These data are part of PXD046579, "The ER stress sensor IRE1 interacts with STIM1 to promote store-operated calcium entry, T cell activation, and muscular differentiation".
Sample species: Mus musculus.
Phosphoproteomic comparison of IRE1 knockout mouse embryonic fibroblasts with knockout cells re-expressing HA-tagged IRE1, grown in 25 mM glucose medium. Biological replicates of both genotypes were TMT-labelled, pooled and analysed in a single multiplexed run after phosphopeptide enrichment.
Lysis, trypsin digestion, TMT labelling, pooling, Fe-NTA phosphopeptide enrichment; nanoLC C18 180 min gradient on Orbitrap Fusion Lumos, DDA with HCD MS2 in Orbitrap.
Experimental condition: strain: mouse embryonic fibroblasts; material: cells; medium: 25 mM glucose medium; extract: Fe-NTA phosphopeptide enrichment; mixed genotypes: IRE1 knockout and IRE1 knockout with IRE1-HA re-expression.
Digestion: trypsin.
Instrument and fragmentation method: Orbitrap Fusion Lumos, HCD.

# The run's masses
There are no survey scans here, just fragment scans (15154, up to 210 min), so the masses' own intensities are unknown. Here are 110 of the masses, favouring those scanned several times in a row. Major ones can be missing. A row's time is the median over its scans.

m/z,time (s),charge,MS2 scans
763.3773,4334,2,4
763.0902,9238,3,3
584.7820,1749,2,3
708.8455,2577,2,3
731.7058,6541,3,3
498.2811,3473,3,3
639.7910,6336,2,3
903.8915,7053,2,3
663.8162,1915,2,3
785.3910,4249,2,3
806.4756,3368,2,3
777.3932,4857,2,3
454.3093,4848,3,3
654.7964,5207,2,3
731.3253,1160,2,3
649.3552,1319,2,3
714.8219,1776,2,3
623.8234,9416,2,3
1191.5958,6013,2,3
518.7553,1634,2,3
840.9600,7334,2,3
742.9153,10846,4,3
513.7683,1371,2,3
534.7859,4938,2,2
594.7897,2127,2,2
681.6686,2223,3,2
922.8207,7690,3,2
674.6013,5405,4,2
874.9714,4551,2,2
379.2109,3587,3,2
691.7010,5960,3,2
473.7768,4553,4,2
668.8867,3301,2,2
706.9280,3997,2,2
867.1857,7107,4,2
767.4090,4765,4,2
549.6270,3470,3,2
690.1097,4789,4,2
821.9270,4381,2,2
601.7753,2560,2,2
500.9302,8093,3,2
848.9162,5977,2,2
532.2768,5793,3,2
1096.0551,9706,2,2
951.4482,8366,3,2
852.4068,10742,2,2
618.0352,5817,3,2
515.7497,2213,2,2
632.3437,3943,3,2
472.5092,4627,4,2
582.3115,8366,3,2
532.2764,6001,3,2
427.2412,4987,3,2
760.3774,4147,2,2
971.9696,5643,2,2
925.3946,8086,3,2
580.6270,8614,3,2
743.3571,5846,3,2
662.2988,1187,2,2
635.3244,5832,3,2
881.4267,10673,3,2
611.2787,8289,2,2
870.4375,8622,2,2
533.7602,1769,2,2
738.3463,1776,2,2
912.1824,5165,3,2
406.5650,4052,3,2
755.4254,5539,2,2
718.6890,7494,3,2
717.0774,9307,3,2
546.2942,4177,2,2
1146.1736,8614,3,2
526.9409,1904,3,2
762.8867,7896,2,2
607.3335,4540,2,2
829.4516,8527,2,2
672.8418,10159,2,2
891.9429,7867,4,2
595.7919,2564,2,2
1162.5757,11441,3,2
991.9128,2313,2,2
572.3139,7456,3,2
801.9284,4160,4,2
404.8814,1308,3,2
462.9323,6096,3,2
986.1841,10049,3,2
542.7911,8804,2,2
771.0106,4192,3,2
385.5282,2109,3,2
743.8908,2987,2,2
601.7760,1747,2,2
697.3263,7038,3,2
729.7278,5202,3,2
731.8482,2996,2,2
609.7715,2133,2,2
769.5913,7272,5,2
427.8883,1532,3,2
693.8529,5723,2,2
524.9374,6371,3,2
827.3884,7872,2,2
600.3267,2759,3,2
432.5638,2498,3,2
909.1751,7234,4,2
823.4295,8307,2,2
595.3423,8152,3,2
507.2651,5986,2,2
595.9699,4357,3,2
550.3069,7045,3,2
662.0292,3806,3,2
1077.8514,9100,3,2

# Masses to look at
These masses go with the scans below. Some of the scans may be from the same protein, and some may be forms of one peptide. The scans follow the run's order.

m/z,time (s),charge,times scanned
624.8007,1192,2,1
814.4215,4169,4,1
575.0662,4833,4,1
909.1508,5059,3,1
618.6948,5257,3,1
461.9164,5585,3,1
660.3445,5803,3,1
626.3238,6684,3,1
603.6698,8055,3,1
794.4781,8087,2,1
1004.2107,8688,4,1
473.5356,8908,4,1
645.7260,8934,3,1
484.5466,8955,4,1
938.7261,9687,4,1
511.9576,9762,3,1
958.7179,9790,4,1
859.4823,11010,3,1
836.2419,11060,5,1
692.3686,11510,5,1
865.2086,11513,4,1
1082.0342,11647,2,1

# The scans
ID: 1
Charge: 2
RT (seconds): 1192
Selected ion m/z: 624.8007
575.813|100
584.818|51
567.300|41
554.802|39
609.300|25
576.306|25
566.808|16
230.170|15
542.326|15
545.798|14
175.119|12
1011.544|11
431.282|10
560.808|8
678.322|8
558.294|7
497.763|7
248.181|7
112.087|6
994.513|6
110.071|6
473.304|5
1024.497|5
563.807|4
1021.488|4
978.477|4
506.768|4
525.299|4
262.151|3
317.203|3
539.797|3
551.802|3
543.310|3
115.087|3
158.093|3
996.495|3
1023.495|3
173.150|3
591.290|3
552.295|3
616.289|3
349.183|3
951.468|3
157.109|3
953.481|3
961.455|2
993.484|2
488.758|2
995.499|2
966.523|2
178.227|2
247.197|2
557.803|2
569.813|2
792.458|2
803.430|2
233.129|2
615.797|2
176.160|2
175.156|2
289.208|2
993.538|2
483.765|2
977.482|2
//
Call: (tmt)-SRS(ph)PYSSR
Match probability: 98%
From: Cyclin-dependent kinase 13 (Cdk13, Q69ZA1)
Ion assignments: 575.813 = precursor-H3PO4++ | 609.300 = y5 | 230.170 = cleaved tag | 542.326 = b3-H3PO4 | 175.119 = y1 | 678.322 = y6-H3PO4 | 112.087 = immonium R-NH3 | 473.304 = b2 | 262.151 = y2 | 317.203 = b1 | 158.093 = y1-NH3 | 591.290 = y5-H2O | 616.289 = precursor-NH3++ | 349.183 = y3 | 157.109 = y1-H2O | 488.758 = b7-H3PO4++ | 615.797 = precursor-H2O++ | 289.208 = a1

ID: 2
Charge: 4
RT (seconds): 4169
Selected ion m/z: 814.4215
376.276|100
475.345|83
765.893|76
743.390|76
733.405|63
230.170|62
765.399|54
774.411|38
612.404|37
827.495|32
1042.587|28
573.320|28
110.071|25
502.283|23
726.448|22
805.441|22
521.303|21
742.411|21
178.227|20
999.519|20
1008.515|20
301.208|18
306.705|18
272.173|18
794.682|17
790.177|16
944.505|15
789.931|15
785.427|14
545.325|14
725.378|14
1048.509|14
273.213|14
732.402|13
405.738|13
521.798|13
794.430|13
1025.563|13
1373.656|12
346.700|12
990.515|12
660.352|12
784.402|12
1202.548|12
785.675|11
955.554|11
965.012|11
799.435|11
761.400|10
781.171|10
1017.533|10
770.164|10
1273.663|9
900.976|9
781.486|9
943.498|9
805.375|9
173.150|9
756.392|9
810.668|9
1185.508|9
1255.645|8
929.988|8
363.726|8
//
Call: (tmt)-ASNAST(ph)PTK(tmt)GNTETGASVSQTNHVK(tmt)
Match probability: 45%
Other candidates: (tmt)-ASNASTPT(ph)K(tmt)GNTETGASVSQTNHVK(tmt) - 45%
From: Cyclin-dependent kinase 13 (Cdk13, Q69ZA1)
Ion assignments for the leading candidate: 376.276 = y1 | 475.345 = y2 | 743.390 = b6-H3PO4 | 230.170 = cleaved tag | 612.404 = y3 | 827.495 = y5 | 1042.587 = y7 | 573.320 = b4 | 110.071 = immonium H | 502.283 = b3 | 726.448 = y4 | 805.441 = y19+++ | 301.208 = b1 | 306.705 = y3++ | 790.177 = precursor-H3PO4++++ isotope | 789.931 = precursor-H3PO4++++ | 545.325 = a4 | 1048.509 = b17-H2O++ | 273.213 = a1 | 405.738 = y5-NH3++ | 521.798 = y7++ | 1025.563 = y7-NH3 | 660.352 = b5 | 784.402 = b11++ | 955.554 = y6 | 965.012 = b16-H3PO4++ | 900.976 = b14-H3PO4++ | 363.726 = y4++

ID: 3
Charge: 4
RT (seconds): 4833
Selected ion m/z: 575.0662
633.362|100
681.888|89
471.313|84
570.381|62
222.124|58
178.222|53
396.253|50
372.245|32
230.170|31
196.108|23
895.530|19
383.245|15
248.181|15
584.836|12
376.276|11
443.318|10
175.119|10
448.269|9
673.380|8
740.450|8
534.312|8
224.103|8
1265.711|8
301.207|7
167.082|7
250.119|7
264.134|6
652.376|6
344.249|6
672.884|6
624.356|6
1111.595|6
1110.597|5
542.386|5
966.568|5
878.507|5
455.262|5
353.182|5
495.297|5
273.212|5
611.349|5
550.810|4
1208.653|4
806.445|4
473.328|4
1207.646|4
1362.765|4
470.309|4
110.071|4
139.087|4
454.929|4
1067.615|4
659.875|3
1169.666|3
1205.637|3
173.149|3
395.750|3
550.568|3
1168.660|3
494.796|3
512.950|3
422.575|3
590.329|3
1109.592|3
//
Call: (tmt)-AAVVTS(ph)PPPTTAPHK(tmt)ER
Match probability: 95%
Other candidates: (tmt)-AAVVT(ph)SPPPTTAPHK(tmt)ER - 5%
From: Alpha-adducin (Add1, Q9QYC0)
Ion assignments for the leading candidate: 633.362 = y9++ | 681.888 = y10++ | 471.313 = b3 | 570.381 = b4 | 372.245 = b2 | 230.170 = cleaved tag | 895.530 = y5 | 584.836 = y8++ | 443.318 = a3 | 175.119 = y1 | 448.269 = y5++ | 673.380 = y10-NH3++ | 740.450 = b6-H3PO4 | 534.312 = y7++ | 1265.711 = y9 | 301.207 = b1 | 344.249 = a2 | 672.884 = y10-H2O++ | 624.356 = y9-H2O++ | 542.386 = a4 | 966.568 = y6 | 878.507 = y5-NH3 | 455.262 = y10+++ isotope | 273.212 = a1 | 1362.765 = y10 | 110.071 = immonium H | 454.929 = y10+++ | 1067.615 = y7 | 1169.666 = y8 isotope | 550.568 = precursor-H3PO4++++ | 1168.660 = y8 | 422.575 = y9+++

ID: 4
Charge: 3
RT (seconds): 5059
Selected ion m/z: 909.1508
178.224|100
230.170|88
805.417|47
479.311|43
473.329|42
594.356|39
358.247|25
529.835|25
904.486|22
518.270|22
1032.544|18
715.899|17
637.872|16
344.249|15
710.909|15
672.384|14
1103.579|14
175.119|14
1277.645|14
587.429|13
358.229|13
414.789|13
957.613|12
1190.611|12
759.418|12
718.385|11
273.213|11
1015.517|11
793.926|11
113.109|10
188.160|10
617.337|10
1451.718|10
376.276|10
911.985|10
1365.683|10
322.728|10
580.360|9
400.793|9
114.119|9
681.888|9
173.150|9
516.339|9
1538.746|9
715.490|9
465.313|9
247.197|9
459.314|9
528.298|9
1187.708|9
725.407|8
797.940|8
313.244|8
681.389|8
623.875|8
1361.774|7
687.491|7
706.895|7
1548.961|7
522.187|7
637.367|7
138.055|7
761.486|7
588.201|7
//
Call: (tmt)-K(tmt)GALETESSSSSAQVSTVGQASR
Match probability: 99%
From: Trinucleotide repeat-containing gene 6B protein (Tnrc6b, Q8BKI2)
Ion assignments: 230.170 = cleaved tag | 805.417 = y8 | 479.311 = b5++ | 594.356 = b7++ | 358.247 = b3++ | 529.835 = b6++ | 904.486 = y9 | 518.270 = y5 | 1032.544 = y10 | 715.899 = b10-H2O++ | 637.872 = b8++ | 672.384 = b9-H2O++ | 1103.579 = y11 | 175.119 = y1 | 1277.645 = y13 | 587.429 = b1 | 414.789 = b4++ | 957.613 = b5 | 1190.611 = y12 | 759.418 = b11-H2O++ | 718.385 = y7 | 1015.517 = y10-NH3 | 617.337 = y6 | 1451.718 = y15 | 322.728 = b2++ | 681.888 = b9++ isotope | 1538.746 = y16 | 715.490 = b3 | 1187.708 = b7 | 681.389 = b9++ | 1361.774 = b9 | 687.491 = a3

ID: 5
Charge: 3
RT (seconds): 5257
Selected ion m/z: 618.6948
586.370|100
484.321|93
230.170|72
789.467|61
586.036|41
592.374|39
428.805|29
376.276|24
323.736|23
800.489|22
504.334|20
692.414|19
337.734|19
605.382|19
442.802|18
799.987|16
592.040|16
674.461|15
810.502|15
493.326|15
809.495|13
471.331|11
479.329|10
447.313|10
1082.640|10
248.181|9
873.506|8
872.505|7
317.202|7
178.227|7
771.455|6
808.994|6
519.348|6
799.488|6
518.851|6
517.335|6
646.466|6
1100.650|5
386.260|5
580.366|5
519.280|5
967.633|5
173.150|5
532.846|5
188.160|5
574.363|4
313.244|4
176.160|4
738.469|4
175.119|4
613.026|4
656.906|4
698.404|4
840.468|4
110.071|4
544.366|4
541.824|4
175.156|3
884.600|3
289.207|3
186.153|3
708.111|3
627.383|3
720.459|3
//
Call: (tmt)-SK(tmt)PLT(ph)PSTGAK(tmt)
Match probability: 99%
From: Cyclin-dependent kinase 13 (Cdk13, Q69ZA1)
Ion assignments: 484.321 = b5-H3PO4++ | 230.170 = cleaved tag | 789.467 = y6 | 586.036 = precursor-H3PO4+++ | 376.276 = y1 | 504.334 = y3 | 692.414 = y5 | 337.734 = b2++ | 605.382 = y4 | 442.802 = b4++ | 674.461 = b2 | 447.313 = y2 | 1082.640 = y9-H3PO4 | 873.506 = y7-H3PO4 isotope | 872.505 = y7-H3PO4 | 317.202 = b1 | 771.455 = y6-H2O | 646.466 = a2 | 386.260 = b3++ | 967.633 = b5-H3PO4 | 532.846 = b6-H3PO4++ | 541.824 = y9-H3PO4++ | 884.600 = b4 | 289.207 = a1 | 720.459 = y10-H3PO4++

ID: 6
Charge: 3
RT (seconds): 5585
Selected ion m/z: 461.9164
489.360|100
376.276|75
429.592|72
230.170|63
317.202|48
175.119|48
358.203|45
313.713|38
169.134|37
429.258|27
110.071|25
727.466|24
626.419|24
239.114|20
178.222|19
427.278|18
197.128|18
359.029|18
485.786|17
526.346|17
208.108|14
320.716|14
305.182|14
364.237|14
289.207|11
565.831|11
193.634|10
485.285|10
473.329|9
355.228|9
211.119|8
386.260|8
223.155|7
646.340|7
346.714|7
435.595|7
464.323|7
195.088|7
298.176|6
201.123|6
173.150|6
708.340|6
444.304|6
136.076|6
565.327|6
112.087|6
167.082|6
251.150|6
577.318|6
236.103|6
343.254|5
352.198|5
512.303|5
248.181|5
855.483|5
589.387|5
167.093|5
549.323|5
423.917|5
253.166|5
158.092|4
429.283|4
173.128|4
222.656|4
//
Call: (tmt)-SPYS(ph)PVLRR
Match probability: 99%
From: Cyclin-dependent kinase 13 (Cdk13, Q69ZA1)
Ion assignments: 230.170 = cleaved tag | 317.202 = b1 | 175.119 = y1 | 429.258 = precursor-H3PO4+++ | 427.278 = y3-NH3 | 526.346 = y4-NH3 | 320.716 = y5++ | 289.207 = a1 | 485.285 = y8-H3PO4++ | 355.228 = y6-H3PO4++ | 386.260 = a2 | 646.340 = b4-H3PO4 | 444.304 = y3 | 136.076 = immonium Y | 112.087 = immonium R-NH3 | 577.318 = b3 | 549.323 = a3 | 158.092 = y1-NH3 | 222.656 = y3++

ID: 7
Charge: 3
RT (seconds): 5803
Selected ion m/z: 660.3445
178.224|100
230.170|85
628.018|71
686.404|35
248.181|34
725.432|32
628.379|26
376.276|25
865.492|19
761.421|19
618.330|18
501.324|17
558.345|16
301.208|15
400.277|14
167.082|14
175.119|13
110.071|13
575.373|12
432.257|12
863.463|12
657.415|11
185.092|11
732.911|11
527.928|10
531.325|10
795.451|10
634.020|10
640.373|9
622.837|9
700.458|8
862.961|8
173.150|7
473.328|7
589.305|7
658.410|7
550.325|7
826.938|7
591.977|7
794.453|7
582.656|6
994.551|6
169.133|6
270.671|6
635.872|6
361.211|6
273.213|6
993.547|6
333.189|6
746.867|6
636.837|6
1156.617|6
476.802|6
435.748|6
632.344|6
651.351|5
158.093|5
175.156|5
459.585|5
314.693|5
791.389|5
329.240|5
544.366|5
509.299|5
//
Call: (tmt)-AVTGQTTQAS(ph)PPVVTGR
Match probability: 95%
From: Protein lin-54 homolog (Lin54, Q571G4)
Ion assignments: 230.170 = cleaved tag | 686.404 = b5 | 725.432 = y7 | 628.379 = y6 | 865.492 = y9-H3PO4 | 501.324 = b3 | 558.345 = b4 | 301.208 = b1 | 400.277 = b2 | 175.119 = y1 | 432.257 = y4 | 531.325 = y5 | 473.328 = a3 | 658.410 = a5 | 794.453 = y8-H3PO4 | 994.551 = y10-H3PO4 isotope | 273.213 = a1 | 993.547 = y10-H3PO4 | 333.189 = y3 | 1156.617 = b10-H3PO4 | 158.093 = y1-NH3 | 314.693 = y6++

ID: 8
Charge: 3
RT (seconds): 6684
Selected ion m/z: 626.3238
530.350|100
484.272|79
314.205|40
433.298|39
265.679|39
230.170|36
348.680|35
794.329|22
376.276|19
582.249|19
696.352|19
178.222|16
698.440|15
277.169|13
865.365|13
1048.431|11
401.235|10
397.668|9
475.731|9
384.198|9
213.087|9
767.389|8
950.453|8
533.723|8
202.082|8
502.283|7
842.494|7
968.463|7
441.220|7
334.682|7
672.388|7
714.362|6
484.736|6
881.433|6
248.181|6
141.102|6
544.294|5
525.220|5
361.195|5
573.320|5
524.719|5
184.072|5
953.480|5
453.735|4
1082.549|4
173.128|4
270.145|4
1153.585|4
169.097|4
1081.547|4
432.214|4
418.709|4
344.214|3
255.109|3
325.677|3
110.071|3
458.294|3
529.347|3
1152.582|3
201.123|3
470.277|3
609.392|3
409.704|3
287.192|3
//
Call: (tmt)-GGGT(ph)PDANSLAPPGK(tmt)
Match probability: 99%
From: Pygopus 2 (Pygo2, Q80V76)
Ion assignments: 530.350 = y3 | 484.272 = b4-H3PO4 | 314.205 = y4++ | 433.298 = y2 | 265.679 = y3++ | 230.170 = cleaved tag | 794.329 = b6 | 376.276 = y1 | 582.249 = b4 | 696.352 = b6-H3PO4 | 698.440 = y5 | 865.365 = b7 | 1048.431 = b9-H2O | 401.235 = b3 | 213.087 = int. PD | 202.082 = int. NS | 968.463 = b9-H3PO4 | 881.433 = b8-H3PO4 | 141.102 = int. AP-CO | 184.072 = int. NS-H2O | 1082.549 = b10-H3PO4 isotope | 173.128 = int. SL-CO | 1153.585 = b11-H3PO4 isotope | 169.097 = int. AP | 1081.547 = b10-H3PO4 | 344.214 = b2 | 1152.582 = b11-H3PO4 | 201.123 = int. SL | 609.392 = y4-H2O | 287.192 = b1

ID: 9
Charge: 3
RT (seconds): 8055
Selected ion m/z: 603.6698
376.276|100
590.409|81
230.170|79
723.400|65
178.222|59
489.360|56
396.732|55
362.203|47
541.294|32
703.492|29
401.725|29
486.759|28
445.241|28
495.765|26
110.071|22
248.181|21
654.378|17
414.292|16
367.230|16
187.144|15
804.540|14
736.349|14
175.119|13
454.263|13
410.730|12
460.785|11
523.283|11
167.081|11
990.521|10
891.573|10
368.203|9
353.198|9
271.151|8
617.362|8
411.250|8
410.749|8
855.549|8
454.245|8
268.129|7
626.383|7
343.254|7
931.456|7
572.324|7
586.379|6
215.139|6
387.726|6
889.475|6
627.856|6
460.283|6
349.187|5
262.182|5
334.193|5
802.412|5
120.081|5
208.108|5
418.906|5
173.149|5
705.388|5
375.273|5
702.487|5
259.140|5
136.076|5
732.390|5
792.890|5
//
Call: (tmt)-HSSIS(ph)PSTLTLK(tmt)
Match probability: 99%
From: Cyclin-dependent kinase 13 (Cdk13, Q69ZA1)
Ion assignments: 376.276 = y1 | 590.409 = y3 | 230.170 = cleaved tag | 723.400 = b5-H3PO4 | 489.360 = y2 | 362.203 = b5-H3PO4++ | 541.294 = b3 | 703.492 = y4 | 110.071 = immonium H | 654.378 = b4 | 367.230 = b1 | 187.144 = int. TL-CO | 804.540 = y5 | 454.263 = b2 | 410.730 = b6-H3PO4++ | 523.283 = b3-H2O | 891.573 = y6 | 271.151 = b3++ | 454.245 = b7-H3PO4++ | 626.383 = a4 | 215.139 = int. TL

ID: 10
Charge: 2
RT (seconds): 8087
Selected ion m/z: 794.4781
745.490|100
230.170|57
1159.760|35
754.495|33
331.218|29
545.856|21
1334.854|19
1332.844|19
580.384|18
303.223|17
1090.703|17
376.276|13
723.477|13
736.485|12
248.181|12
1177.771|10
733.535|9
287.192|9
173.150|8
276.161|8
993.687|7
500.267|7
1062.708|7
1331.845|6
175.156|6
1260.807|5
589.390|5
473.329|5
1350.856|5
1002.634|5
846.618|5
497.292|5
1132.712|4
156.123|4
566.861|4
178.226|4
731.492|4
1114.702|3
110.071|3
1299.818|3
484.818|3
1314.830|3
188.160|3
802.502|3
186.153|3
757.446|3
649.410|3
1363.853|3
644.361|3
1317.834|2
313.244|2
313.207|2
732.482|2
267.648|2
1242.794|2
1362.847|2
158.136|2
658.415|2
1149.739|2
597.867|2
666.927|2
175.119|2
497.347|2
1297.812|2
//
Call: (tmt)-TPS(ph)FLK(tmt)K(tmt)
Match probability: 95%
From: Alpha-adducin (Add1, Q9QYC0) (or a close relative)
Ion assignments: 745.490 = precursor-H3PO4++ | 230.170 = cleaved tag | 1159.760 = y6-H3PO4 | 331.218 = b1 | 580.384 = y6-H3PO4++ | 303.223 = a1 | 376.276 = y1 | 733.535 = y2 | 993.687 = y4 | 1062.708 = y5-H3PO4 | 846.618 = y3 | 497.292 = b3-H3PO4 | 1114.702 = b6-H3PO4 | 757.446 = b5-H3PO4 | 644.361 = b4-H3PO4 | 497.347 = y4++

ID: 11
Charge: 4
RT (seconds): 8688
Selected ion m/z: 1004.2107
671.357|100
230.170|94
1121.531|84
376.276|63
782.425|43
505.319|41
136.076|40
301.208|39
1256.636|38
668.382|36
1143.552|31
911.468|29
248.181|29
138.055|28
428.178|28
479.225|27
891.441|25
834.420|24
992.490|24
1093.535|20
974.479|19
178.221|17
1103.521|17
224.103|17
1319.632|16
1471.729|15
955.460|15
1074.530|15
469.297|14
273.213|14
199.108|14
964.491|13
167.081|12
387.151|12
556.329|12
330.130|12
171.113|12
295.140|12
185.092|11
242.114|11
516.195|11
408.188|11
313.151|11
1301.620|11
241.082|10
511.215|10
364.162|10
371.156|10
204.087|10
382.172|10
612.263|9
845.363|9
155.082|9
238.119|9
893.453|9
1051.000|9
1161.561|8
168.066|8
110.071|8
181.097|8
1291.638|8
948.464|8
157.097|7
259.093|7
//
Call: (tmt)-APASDYGTEPTPSGPSAPGGTDTTSQLS(ph)YENYEK(tmt)
Match probability: 90%
Other candidates: (tmt)-APASDYGTEPTPSGPSAPGGTDTTS(ph)QLSYENYEK(tmt) - 5%
From: Kin of IRRE-like protein 1 (Kirrel1, Q80W68)
Ion assignments for the leading candidate: 671.357 = b5 | 230.170 = cleaved tag | 1121.531 = b9 | 376.276 = y1 | 782.425 = y4 | 505.319 = y2 | 136.076 = immonium Y | 301.208 = b1 | 1256.636 = y8-H3PO4 | 668.382 = y3 | 1143.552 = y7-H3PO4 | 911.468 = y5 | 428.178 = int. PGGTD | 891.441 = b7 | 834.420 = b6 | 992.490 = b8 | 1093.535 = a9 | 974.479 = b8-H2O | 1103.521 = b9-H2O | 224.103 = int. PSG-H2O | 1319.632 = b11 | 1471.729 = y10-H3PO4 | 1074.530 = y6 | 469.297 = b3 | 273.213 = a1 | 199.108 = int. PT | 964.491 = a8 | 167.081 = int. PS-H2O | 556.329 = b4 | 171.113 = int. PT-CO | 185.092 = int. PS | 242.114 = int. PSG | 313.151 = int. GPSA | 1301.620 = b11-H2O | 371.156 = int. PASD | 612.263 = y7-H2O++ | 155.082 = int. GP | 893.453 = y5-H2O | 1051.000 = y17-H3PO4++ | 181.097 = int. PT-H2O | 1291.638 = a11 | 157.097 = int. PS-CO

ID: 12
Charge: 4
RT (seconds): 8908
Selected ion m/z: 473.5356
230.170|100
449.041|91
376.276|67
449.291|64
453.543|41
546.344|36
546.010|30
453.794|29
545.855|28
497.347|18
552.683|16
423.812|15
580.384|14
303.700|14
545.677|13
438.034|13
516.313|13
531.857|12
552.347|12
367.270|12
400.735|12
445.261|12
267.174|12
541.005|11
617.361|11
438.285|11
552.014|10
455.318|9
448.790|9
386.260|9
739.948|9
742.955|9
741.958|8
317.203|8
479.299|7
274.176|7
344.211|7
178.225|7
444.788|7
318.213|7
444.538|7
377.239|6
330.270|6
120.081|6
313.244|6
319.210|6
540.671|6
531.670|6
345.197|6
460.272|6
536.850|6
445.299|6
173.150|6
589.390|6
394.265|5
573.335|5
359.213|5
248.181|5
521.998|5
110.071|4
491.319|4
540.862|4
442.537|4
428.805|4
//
Call: (tmt)-FRTPS(ph)FLK(tmt)K(tmt)
Match probability: 90%
Other candidates: (tmt)-FRT(ph)PSFLK(tmt)K(tmt) - 5%
From: Alpha-adducin (Add1, Q9QYC0) (or a close relative)
Ion assignments for the leading candidate: 230.170 = cleaved tag | 449.041 = precursor-H3PO4++++ | 376.276 = y1 | 449.291 = precursor-H3PO4++++ isotope | 497.347 = y4++ | 423.812 = y3++ | 580.384 = y6-H3PO4++ | 516.313 = b2-NH3 | 531.857 = y5-H3PO4++ | 367.270 = y2++ | 400.735 = b5-H3PO4++ | 267.174 = b2++ | 617.361 = b3-NH3 | 377.239 = b1 | 120.081 = immonium F

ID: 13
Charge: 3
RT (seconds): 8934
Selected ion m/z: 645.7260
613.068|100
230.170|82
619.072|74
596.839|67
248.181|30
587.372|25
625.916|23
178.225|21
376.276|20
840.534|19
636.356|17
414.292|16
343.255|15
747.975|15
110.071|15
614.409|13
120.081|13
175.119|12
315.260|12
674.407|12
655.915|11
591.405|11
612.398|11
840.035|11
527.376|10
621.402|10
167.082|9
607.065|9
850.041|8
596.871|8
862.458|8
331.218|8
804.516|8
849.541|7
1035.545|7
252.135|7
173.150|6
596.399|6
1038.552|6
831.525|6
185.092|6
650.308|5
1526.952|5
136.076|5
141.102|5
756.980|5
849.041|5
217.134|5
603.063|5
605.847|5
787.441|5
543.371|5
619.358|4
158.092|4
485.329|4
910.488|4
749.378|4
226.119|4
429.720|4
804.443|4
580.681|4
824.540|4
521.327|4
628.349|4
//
Call: (tmt)-IAISPLK(tmt)S(ph)PNK(tmt)
Match probability: 98%
From: Protein lin-54 homolog (Lin54, Q571G4)
Ion assignments: 613.068 = precursor-H3PO4+++ | 230.170 = cleaved tag | 587.372 = y3 | 625.916 = b8-H3PO4++ | 376.276 = y1 | 414.292 = b2 | 343.255 = b1 | 747.975 = y10-H3PO4++ | 614.409 = b4 | 315.260 = a1 | 655.915 = y8-H3PO4++ | 591.405 = b7++ | 612.398 = y7-H3PO4++ | 527.376 = b3 | 596.399 = b4-H2O | 824.540 = b6

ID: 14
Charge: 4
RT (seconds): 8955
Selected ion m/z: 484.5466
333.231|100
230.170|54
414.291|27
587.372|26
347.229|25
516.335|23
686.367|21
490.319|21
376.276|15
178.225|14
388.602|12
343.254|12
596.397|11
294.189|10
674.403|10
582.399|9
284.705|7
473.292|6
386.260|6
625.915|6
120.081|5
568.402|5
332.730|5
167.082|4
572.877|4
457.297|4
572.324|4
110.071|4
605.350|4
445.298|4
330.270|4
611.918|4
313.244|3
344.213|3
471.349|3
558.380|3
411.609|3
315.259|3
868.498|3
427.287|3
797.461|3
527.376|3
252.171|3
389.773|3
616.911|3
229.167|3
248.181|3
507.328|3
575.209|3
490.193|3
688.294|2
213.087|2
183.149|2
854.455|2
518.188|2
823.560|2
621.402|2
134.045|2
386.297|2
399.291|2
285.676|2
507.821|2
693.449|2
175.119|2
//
The same neutral mass as scan 13, in a different charge state and at about the same time. A modification may sit on another residue here, which would move the fragments between the two sites. Shared peaks include scan 13's b1, b2, b3, y1 and y3.
Call: (tmt)-IAIS(ph)PLK(tmt)SPNK(tmt)
Match probability: 99%
From: Protein lin-54 homolog (Lin54, Q571G4)
Ion assignments: 230.170 = cleaved tag | 414.291 = b2 | 587.372 = y3 | 516.335 = y5++ | 490.319 = y2 | 376.276 = y1 | 343.254 = b1 | 596.397 = b4-H3PO4 | 294.189 = y3++ | 674.403 = y4 | 582.399 = b7-H3PO4++ | 473.292 = y2-NH3 | 625.915 = b8-H3PO4++ | 568.402 = int. PLK(tmt) | 572.877 = y6++ | 558.380 = int. LK(tmt)S | 315.259 = a1 | 527.376 = b3 | 507.328 = y5-H2O++ | 621.402 = y7++ | 386.297 = a2 | 285.676 = y3-NH3++ | 507.821 = y5-NH3++ | 693.449 = b5-H3PO4

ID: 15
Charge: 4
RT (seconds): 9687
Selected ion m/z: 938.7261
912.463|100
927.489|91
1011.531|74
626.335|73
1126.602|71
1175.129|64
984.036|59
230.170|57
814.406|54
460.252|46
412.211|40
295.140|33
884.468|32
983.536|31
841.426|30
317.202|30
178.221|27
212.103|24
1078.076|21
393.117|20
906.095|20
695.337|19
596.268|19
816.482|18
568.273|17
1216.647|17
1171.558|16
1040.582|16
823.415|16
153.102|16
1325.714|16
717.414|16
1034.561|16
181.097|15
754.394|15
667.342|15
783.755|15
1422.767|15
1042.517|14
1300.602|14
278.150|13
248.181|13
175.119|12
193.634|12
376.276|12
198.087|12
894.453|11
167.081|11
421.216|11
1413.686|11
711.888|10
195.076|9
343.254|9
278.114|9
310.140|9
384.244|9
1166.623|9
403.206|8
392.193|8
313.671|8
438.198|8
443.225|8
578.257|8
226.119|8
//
Call: (tmt)-SPPDQSAVPNT(ph)PPSTPVK(tmt)LEEDLPQEPTSR
Match probability: 99%
From: Alpha-adducin (Add1, Q9QYC0)
Ion assignments: 912.463 = b7 | 927.489 = y8 | 1011.531 = b8 | 626.335 = b4 | 1126.602 = y18++ | 1175.129 = y19++ | 984.036 = y15++ | 230.170 = cleaved tag | 814.406 = y7 | 460.252 = y4 | 884.468 = a7 | 983.536 = a8 | 841.426 = b6 | 317.202 = b1 | 212.103 = int. PN | 1078.076 = y17++ | 393.117 = int. PNT(ph) | 596.268 = int. PPDQSA | 1216.647 = y20-H3PO4++ | 1171.558 = y10 | 823.415 = b6-H2O | 1034.561 = y16++ | 754.394 = b5 | 783.755 = y19+++ | 1042.517 = y9 | 1300.602 = y11 | 175.119 = y1 | 894.453 = b7-H2O | 1413.686 = y12 | 310.140 = int. PPD | 1166.623 = y19-NH3++ | 438.198 = int. PPDQ | 443.225 = y4-NH3 | 226.119 = int. PQ

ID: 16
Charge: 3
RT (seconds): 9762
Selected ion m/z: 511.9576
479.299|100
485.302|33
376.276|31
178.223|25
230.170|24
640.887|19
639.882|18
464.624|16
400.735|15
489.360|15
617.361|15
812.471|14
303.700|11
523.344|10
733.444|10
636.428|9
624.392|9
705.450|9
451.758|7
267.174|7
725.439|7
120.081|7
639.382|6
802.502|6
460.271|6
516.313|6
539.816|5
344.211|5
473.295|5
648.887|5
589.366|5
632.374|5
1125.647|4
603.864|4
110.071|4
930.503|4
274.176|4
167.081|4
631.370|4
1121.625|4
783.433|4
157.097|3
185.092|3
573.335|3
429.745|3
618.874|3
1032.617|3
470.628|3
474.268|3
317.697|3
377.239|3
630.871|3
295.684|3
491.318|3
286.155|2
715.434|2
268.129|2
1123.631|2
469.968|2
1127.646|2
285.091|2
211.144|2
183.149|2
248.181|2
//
Relative to scan 12, this peptide measures about 357.26 Da lighter. Recurring here: scan 12's b1, b2++ and y1.
Call: (tmt)-FRTPS(ph)FLK(tmt)
Match probability: 99%
From: Alpha-adducin (Add1, Q9QYC0) (or a close relative)
Ion assignments: 479.299 = precursor-H3PO4+++ | 376.276 = y1 | 230.170 = cleaved tag | 400.735 = b5-H3PO4++ | 489.360 = y2 | 617.361 = b3-NH3 | 636.428 = y3 | 705.450 = y4-H3PO4 | 267.174 = b2++ | 120.081 = immonium F | 802.502 = y5-H3PO4 | 516.313 = b2-NH3 | 474.268 = b6-H3PO4++ | 317.697 = b3++ | 377.239 = b1

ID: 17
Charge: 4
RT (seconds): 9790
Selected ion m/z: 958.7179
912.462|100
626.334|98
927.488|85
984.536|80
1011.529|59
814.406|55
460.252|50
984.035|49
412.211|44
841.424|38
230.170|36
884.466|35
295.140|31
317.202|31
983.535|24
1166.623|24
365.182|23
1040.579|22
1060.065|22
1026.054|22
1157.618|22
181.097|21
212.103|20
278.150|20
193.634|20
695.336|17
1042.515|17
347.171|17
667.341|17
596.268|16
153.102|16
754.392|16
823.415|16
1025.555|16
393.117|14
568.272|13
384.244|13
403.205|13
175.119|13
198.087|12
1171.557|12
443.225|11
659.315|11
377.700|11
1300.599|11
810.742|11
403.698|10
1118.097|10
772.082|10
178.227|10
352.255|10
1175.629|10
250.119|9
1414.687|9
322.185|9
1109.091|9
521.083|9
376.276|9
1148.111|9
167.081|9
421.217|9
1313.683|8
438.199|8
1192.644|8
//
Compared with scan 15, this peptide measures about 79.97 Da heavier. The peaks in common include that scan's y1, y4, y7, y8, y9, y10, y11 and y15++.
Call: (tmt)-SPPDQSAVPNT(ph)PPST(ph)PVK(tmt)LEEDLPQEPTSR
Match probability: 75%
Other candidates: (tmt)-SPPDQSAVPNTPPS(ph)T(ph)PVK(tmt)LEEDLPQEPTSR - 20%; (tmt)-SPPDQSAVPNT(ph)PPS(ph)TPVK(tmt)LEEDLPQEPTSR - 5%
From: Alpha-adducin (Add1, Q9QYC0)
Ion assignments for the leading candidate: 912.462 = b7 | 626.334 = b4 | 927.488 = y8 | 984.536 = y15++ isotope | 1011.529 = b8 | 814.406 = y7 | 460.252 = y4 | 984.035 = y15++ | 841.424 = b6 | 230.170 = cleaved tag | 884.466 = a7 | 317.202 = b1 | 983.535 = a8 | 1026.054 = y16-H3PO4++ isotope | 212.103 = int. PN | 1042.515 = y9 | 596.268 = int. PPDQSA | 754.392 = b5 | 823.415 = b6-H2O | 1025.555 = y16-H3PO4++ | 393.117 = int. PNT(ph) | 175.119 = y1 | 1171.557 = y10 | 443.225 = y4-NH3 | 1300.599 = y11 | 438.199 = int. PPDQ

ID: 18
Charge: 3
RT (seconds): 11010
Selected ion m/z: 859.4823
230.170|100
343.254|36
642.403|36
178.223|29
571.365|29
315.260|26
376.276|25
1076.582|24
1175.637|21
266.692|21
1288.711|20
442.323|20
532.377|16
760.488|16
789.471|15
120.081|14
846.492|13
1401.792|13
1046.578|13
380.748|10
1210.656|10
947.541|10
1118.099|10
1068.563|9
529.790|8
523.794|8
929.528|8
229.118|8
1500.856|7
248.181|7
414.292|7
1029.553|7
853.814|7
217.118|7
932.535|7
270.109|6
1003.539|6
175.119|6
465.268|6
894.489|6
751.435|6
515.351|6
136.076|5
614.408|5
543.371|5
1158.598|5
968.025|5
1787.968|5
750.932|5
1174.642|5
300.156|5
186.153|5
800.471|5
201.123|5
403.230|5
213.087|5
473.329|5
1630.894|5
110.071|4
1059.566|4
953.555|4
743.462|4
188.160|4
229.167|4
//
Call: (tmt)-IVEAFGTEVLLENGDIDRK(tmt)
Match probability: 99%
From: Dephospho-CoA kinase domain-containing protein (Dcakd, Q8BHC4)
Ion assignments: 230.170 = cleaved tag | 343.254 = b1 | 642.403 = b4 | 571.365 = b3 | 315.260 = a1 | 376.276 = y1 | 1076.582 = b8 | 266.692 = y2++ | 442.323 = b2 | 532.377 = y2 | 760.488 = y4 | 789.471 = b5 | 120.081 = immonium F | 846.492 = b6 | 1046.578 = y7 | 380.748 = y4++ | 947.541 = b7 | 523.794 = y7++ | 929.528 = b7-H2O | 229.118 = int. VE | 1500.856 = y11 | 1029.553 = y7-NH3 | 853.814 = precursor-NH3+++ | 932.535 = y6 | 1003.539 = y16++ | 894.489 = y14++ | 751.435 = y11++ isotope | 515.351 = y2-NH3 | 614.408 = a4 | 543.371 = a3 | 1158.598 = y8-NH3 | 968.025 = y15++ | 1787.968 = y14 | 750.932 = y11++ | 300.156 = int. VEA | 201.123 = int. VE-CO | 743.462 = y4-NH3

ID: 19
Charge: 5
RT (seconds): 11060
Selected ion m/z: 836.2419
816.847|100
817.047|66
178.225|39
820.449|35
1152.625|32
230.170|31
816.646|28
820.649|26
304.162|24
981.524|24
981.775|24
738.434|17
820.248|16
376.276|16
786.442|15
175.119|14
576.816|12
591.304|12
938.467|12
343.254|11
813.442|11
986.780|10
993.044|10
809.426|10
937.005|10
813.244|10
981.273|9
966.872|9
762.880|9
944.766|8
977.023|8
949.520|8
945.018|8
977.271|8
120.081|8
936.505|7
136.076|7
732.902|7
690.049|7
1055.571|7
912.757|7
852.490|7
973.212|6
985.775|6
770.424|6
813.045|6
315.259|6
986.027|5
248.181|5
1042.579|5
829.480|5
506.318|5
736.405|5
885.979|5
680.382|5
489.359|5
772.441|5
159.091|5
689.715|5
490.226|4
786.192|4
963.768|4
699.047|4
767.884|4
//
Call: (tmt)-LYSSEESRPY(ph)TNK(tmt)VITLWYRPPELLLGEER
Match probability: 55%
Other candidates: (tmt)-LYSSEESRPYT(ph)NK(tmt)VITLWYRPPELLLGEER - 35%; (tmt)-LYSSEES(ph)RPYTNK(tmt)VITLWYRPPELLLGEER - 10%
From: Cyclin-dependent kinase 13 (Cdk13, Q69ZA1)
Ion assignments for the leading candidate: 816.847 = precursor-H3PO4^5 isotope | 817.047 = precursor-H3PO4^5 2nd isotope | 1152.625 = y10 | 230.170 = cleaved tag | 816.646 = precursor-H3PO4^5 | 304.162 = y2 | 175.119 = y1 | 576.816 = y10++ | 591.304 = b8++ | 938.467 = b6 | 343.254 = b1 | 993.044 = y16++ | 809.426 = b5 | 937.005 = y15++ isotope | 936.505 = y15++ | 136.076 = immonium Y | 1055.571 = y9 | 852.490 = y19+++ | 315.259 = a1 | 1042.579 = y17++ | 829.480 = y7 | 506.318 = b2 | 736.405 = y12++ | 885.979 = y14++ | 680.382 = b4 | 159.091 = immonium W | 490.226 = y4

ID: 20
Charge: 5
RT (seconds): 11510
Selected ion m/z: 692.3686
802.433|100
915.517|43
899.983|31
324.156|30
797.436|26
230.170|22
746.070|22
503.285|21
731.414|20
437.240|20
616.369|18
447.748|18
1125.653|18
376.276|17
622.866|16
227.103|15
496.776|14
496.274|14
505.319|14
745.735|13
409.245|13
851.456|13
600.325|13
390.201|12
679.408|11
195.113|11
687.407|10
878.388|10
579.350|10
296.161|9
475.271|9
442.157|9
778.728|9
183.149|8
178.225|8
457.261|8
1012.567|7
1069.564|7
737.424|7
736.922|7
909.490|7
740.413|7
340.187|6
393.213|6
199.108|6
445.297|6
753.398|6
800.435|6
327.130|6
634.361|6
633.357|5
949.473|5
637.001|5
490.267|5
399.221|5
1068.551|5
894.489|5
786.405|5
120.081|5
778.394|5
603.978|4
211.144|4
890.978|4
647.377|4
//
Call: (tmt)-C(cam)LLADLPLPPELPGGDDLSK(tmt)S(ph)PEEK(tmt)
Match probability: 98%
From: Cyclin-dependent kinase 13 (Cdk13, Q69ZA1)
Ion assignments: 802.433 = b5 | 915.517 = b6 | 899.983 = y13-H3PO4++ | 324.156 = int. PPE | 230.170 = cleaved tag | 503.285 = b2 | 731.414 = y4 | 437.240 = int. LPPE | 616.369 = b3 | 1125.653 = b8 | 376.276 = y1 | 622.866 = y7-H3PO4++ | 227.103 = int. PE | 505.319 = y2 | 851.456 = y12-H3PO4++ | 390.201 = b1 | 679.408 = y8-H3PO4++ | 195.113 = int. PP | 687.407 = b4 | 579.350 = y6-H3PO4++ | 442.157 = int. PGGDD | 778.728 = y17+++ isotope | 183.149 = int. LP-CO | 1012.567 = b7 | 1069.564 = y16-H3PO4++ | 737.424 = y9-H3PO4++ isotope | 736.922 = y9-H3PO4++ | 340.187 = int. PEL | 199.108 = int. PE-CO | 445.297 = int. SK(tmt) | 800.435 = y5-H3PO4 | 327.130 = int. PGGD | 634.361 = y3 | 778.394 = y17+++ | 211.144 = int. LP | 647.377 = int. PLPPEL

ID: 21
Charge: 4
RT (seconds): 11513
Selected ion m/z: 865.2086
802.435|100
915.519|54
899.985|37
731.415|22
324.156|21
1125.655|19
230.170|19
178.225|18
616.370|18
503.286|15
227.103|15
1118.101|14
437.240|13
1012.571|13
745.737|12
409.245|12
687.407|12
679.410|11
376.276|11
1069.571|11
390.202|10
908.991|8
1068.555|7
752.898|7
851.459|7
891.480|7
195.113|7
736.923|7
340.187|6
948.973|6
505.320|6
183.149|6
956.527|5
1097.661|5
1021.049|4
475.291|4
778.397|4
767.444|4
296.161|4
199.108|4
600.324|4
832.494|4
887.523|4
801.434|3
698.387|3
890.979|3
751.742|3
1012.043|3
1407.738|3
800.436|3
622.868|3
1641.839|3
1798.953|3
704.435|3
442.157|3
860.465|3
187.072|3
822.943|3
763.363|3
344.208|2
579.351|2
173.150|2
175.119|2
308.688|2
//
Same neutral mass as scan 20, in a different charge state and at about the same time. Shared peaks include that scan's b5, b6, b7, b8, y1, y2, y4 and y17+++.
Call: (tmt)-C(cam)LLADLPLPPELPGGDDLSK(tmt)S(ph)PEEK(tmt)
Match probability: 98%
From: Cyclin-dependent kinase 13 (Cdk13, Q69ZA1)
Ion assignments: 802.435 = b5 | 915.519 = b6 | 899.985 = y13-H3PO4++ | 731.415 = y4 | 324.156 = int. PPE | 1125.655 = b8 | 230.170 = cleaved tag | 616.370 = b3 | 503.286 = b2 | 227.103 = int. PE | 1118.101 = y17-H3PO4++ | 437.240 = int. LPPE | 1012.571 = b7 | 687.407 = b4 | 679.410 = y8-H3PO4++ | 376.276 = y1 | 1069.571 = y16-H3PO4++ | 390.202 = b1 | 851.459 = y12-H3PO4++ | 195.113 = int. PP | 736.923 = y9-H3PO4++ | 340.187 = int. PEL | 948.973 = y13++ | 505.320 = y2 | 956.527 = y14-H3PO4++ | 1097.661 = a8 | 1021.049 = y15-H3PO4++ | 475.291 = a2 | 778.397 = y17+++ | 199.108 = int. PE-CO | 887.523 = a6 | 800.436 = y5-H3PO4 | 622.868 = y7-H3PO4++ | 1798.953 = y13-H3PO4 | 442.157 = int. PGGDD | 187.072 = int. AD | 822.943 = y11-H3PO4++ | 579.351 = y6-H3PO4++

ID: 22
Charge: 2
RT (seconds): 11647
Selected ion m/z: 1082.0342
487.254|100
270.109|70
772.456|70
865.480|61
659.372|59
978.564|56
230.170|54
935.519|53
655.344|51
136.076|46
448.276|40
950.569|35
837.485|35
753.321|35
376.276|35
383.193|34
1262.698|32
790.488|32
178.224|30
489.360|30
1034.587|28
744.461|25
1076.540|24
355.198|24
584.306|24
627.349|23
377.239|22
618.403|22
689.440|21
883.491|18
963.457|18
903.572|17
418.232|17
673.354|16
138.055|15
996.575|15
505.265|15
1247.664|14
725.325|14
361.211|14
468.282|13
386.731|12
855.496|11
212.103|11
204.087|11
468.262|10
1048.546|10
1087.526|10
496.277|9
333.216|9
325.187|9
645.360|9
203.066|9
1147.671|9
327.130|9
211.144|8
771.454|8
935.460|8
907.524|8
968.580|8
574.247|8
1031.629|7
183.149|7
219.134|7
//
Call: (tmt)-MGS(ph)PAPLLPGDLLGGGSDSI
Match probability: 90%
From: Trinucleotide repeat-containing gene 6B protein (Tnrc6b, Q8BKI2)
Ion assignments: 487.254 = b3-H3PO4 | 270.109 = int. PGD | 865.480 = b7-H3PO4 | 978.564 = b8-H3PO4 | 230.170 = cleaved tag | 655.344 = b5-H3PO4 | 753.321 = b5 | 383.193 = int. LPGD | 1076.540 = b8 | 584.306 = b4-H3PO4 | 963.457 = b7 | 418.232 = b2 | 1247.664 = b11-H3PO4 | 725.325 = a5 | 361.211 = b1 | 1048.546 = a8 | 1087.526 = y12 | 496.277 = int. PGDLL | 333.216 = a1 | 935.460 = a7 | 574.247 = y7-H2O | 219.134 = y2

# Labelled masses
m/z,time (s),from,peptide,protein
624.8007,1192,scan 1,(tmt)-SRS(ph)PYSSR,Cdk13
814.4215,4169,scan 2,(tmt)-ASNAST(ph)PTK(tmt)GNTETGASVSQTNHVK(tmt) (site uncertain),Cdk13
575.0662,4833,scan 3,(tmt)-AAVVTS(ph)PPPTTAPHK(tmt)ER (site uncertain),Add1
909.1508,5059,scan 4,(tmt)-K(tmt)GALETESSSSSAQVSTVGQASR,Tnrc6b
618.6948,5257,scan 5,(tmt)-SK(tmt)PLT(ph)PSTGAK(tmt),Cdk13
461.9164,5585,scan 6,(tmt)-SPYS(ph)PVLRR,Cdk13
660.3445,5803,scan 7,(tmt)-AVTGQTTQAS(ph)PPVVTGR,Lin54
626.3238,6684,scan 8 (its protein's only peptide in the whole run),(tmt)-GGGT(ph)PDANSLAPPGK(tmt),Pygo2 (rests on one peptide)
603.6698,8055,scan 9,(tmt)-HSSIS(ph)PSTLTLK(tmt),Cdk13
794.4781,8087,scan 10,(tmt)-TPS(ph)FLK(tmt)K(tmt),Add1 (or a close relative)
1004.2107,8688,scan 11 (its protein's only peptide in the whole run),(tmt)-APASDYGTEPTPSGPSAPGGTDTTSQLS(ph)YENYEK(tmt) (site uncertain),Kirrel1 (rests on one peptide)
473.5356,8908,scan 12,(tmt)-FRTPS(ph)FLK(tmt)K(tmt) (site uncertain),Add1 (or a close relative)
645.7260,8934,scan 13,(tmt)-IAISPLK(tmt)S(ph)PNK(tmt),Lin54
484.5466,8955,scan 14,(tmt)-IAIS(ph)PLK(tmt)SPNK(tmt),Lin54
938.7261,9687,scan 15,(tmt)-SPPDQSAVPNT(ph)PPSTPVK(tmt)LEEDLPQEPTSR,Add1
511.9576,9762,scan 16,(tmt)-FRTPS(ph)FLK(tmt),Add1 (or a close relative)
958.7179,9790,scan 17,(tmt)-SPPDQSAVPNT(ph)PPST(ph)PVK(tmt)LEEDLPQEPTSR (site uncertain),Add1
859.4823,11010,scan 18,(tmt)-IVEAFGTEVLLENGDIDRK(tmt),Dcakd
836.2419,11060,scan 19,(tmt)-LYSSEESRPY(ph)TNK(tmt)VITLWYRPPELLLGEER (site uncertain),Cdk13
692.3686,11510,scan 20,(tmt)-C(cam)LLADLPLPPELPGGDDLSK(tmt)S(ph)PEEK(tmt),Cdk13
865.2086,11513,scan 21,(tmt)-C(cam)LLADLPLPPELPGGDDLSK(tmt)S(ph)PEEK(tmt),Cdk13
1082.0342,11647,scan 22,(tmt)-MGS(ph)PAPLLPGDLLGGGSDSI,Tnrc6b

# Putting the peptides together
- Scans 1, 2, 5, 6, 9, 19, 20 and 21: 7 peptides of Cyclin-dependent kinase 13 (Cdk13, Q69ZA1). These scans cover residues 398-406, 412-419, 436-447, 490-514, 584-594, 644-668 and 861-890 of its 1511 residues.
- Scans 3, 10, 12, 15, 16 and 17: 5 peptides of Alpha-adducin (Add1, Q9QYC0). These scans cover residues 7-23, 600-629 and 720-728 of its 735 residues. 3 of the peptides could also come from a close relative.
- Scans 4 and 22: 2 peptides of Trinucleotide repeat-containing gene 6B protein (Tnrc6b, Q8BKI2). These scans cover residues 359-381 and 1791-1810 of its 1810 residues.
- Scans 7, 13 and 14: 2 peptides of Protein lin-54 homolog (Lin54, Q571G4). These scans cover residues 255-271 and 307-317 of its 749 residues.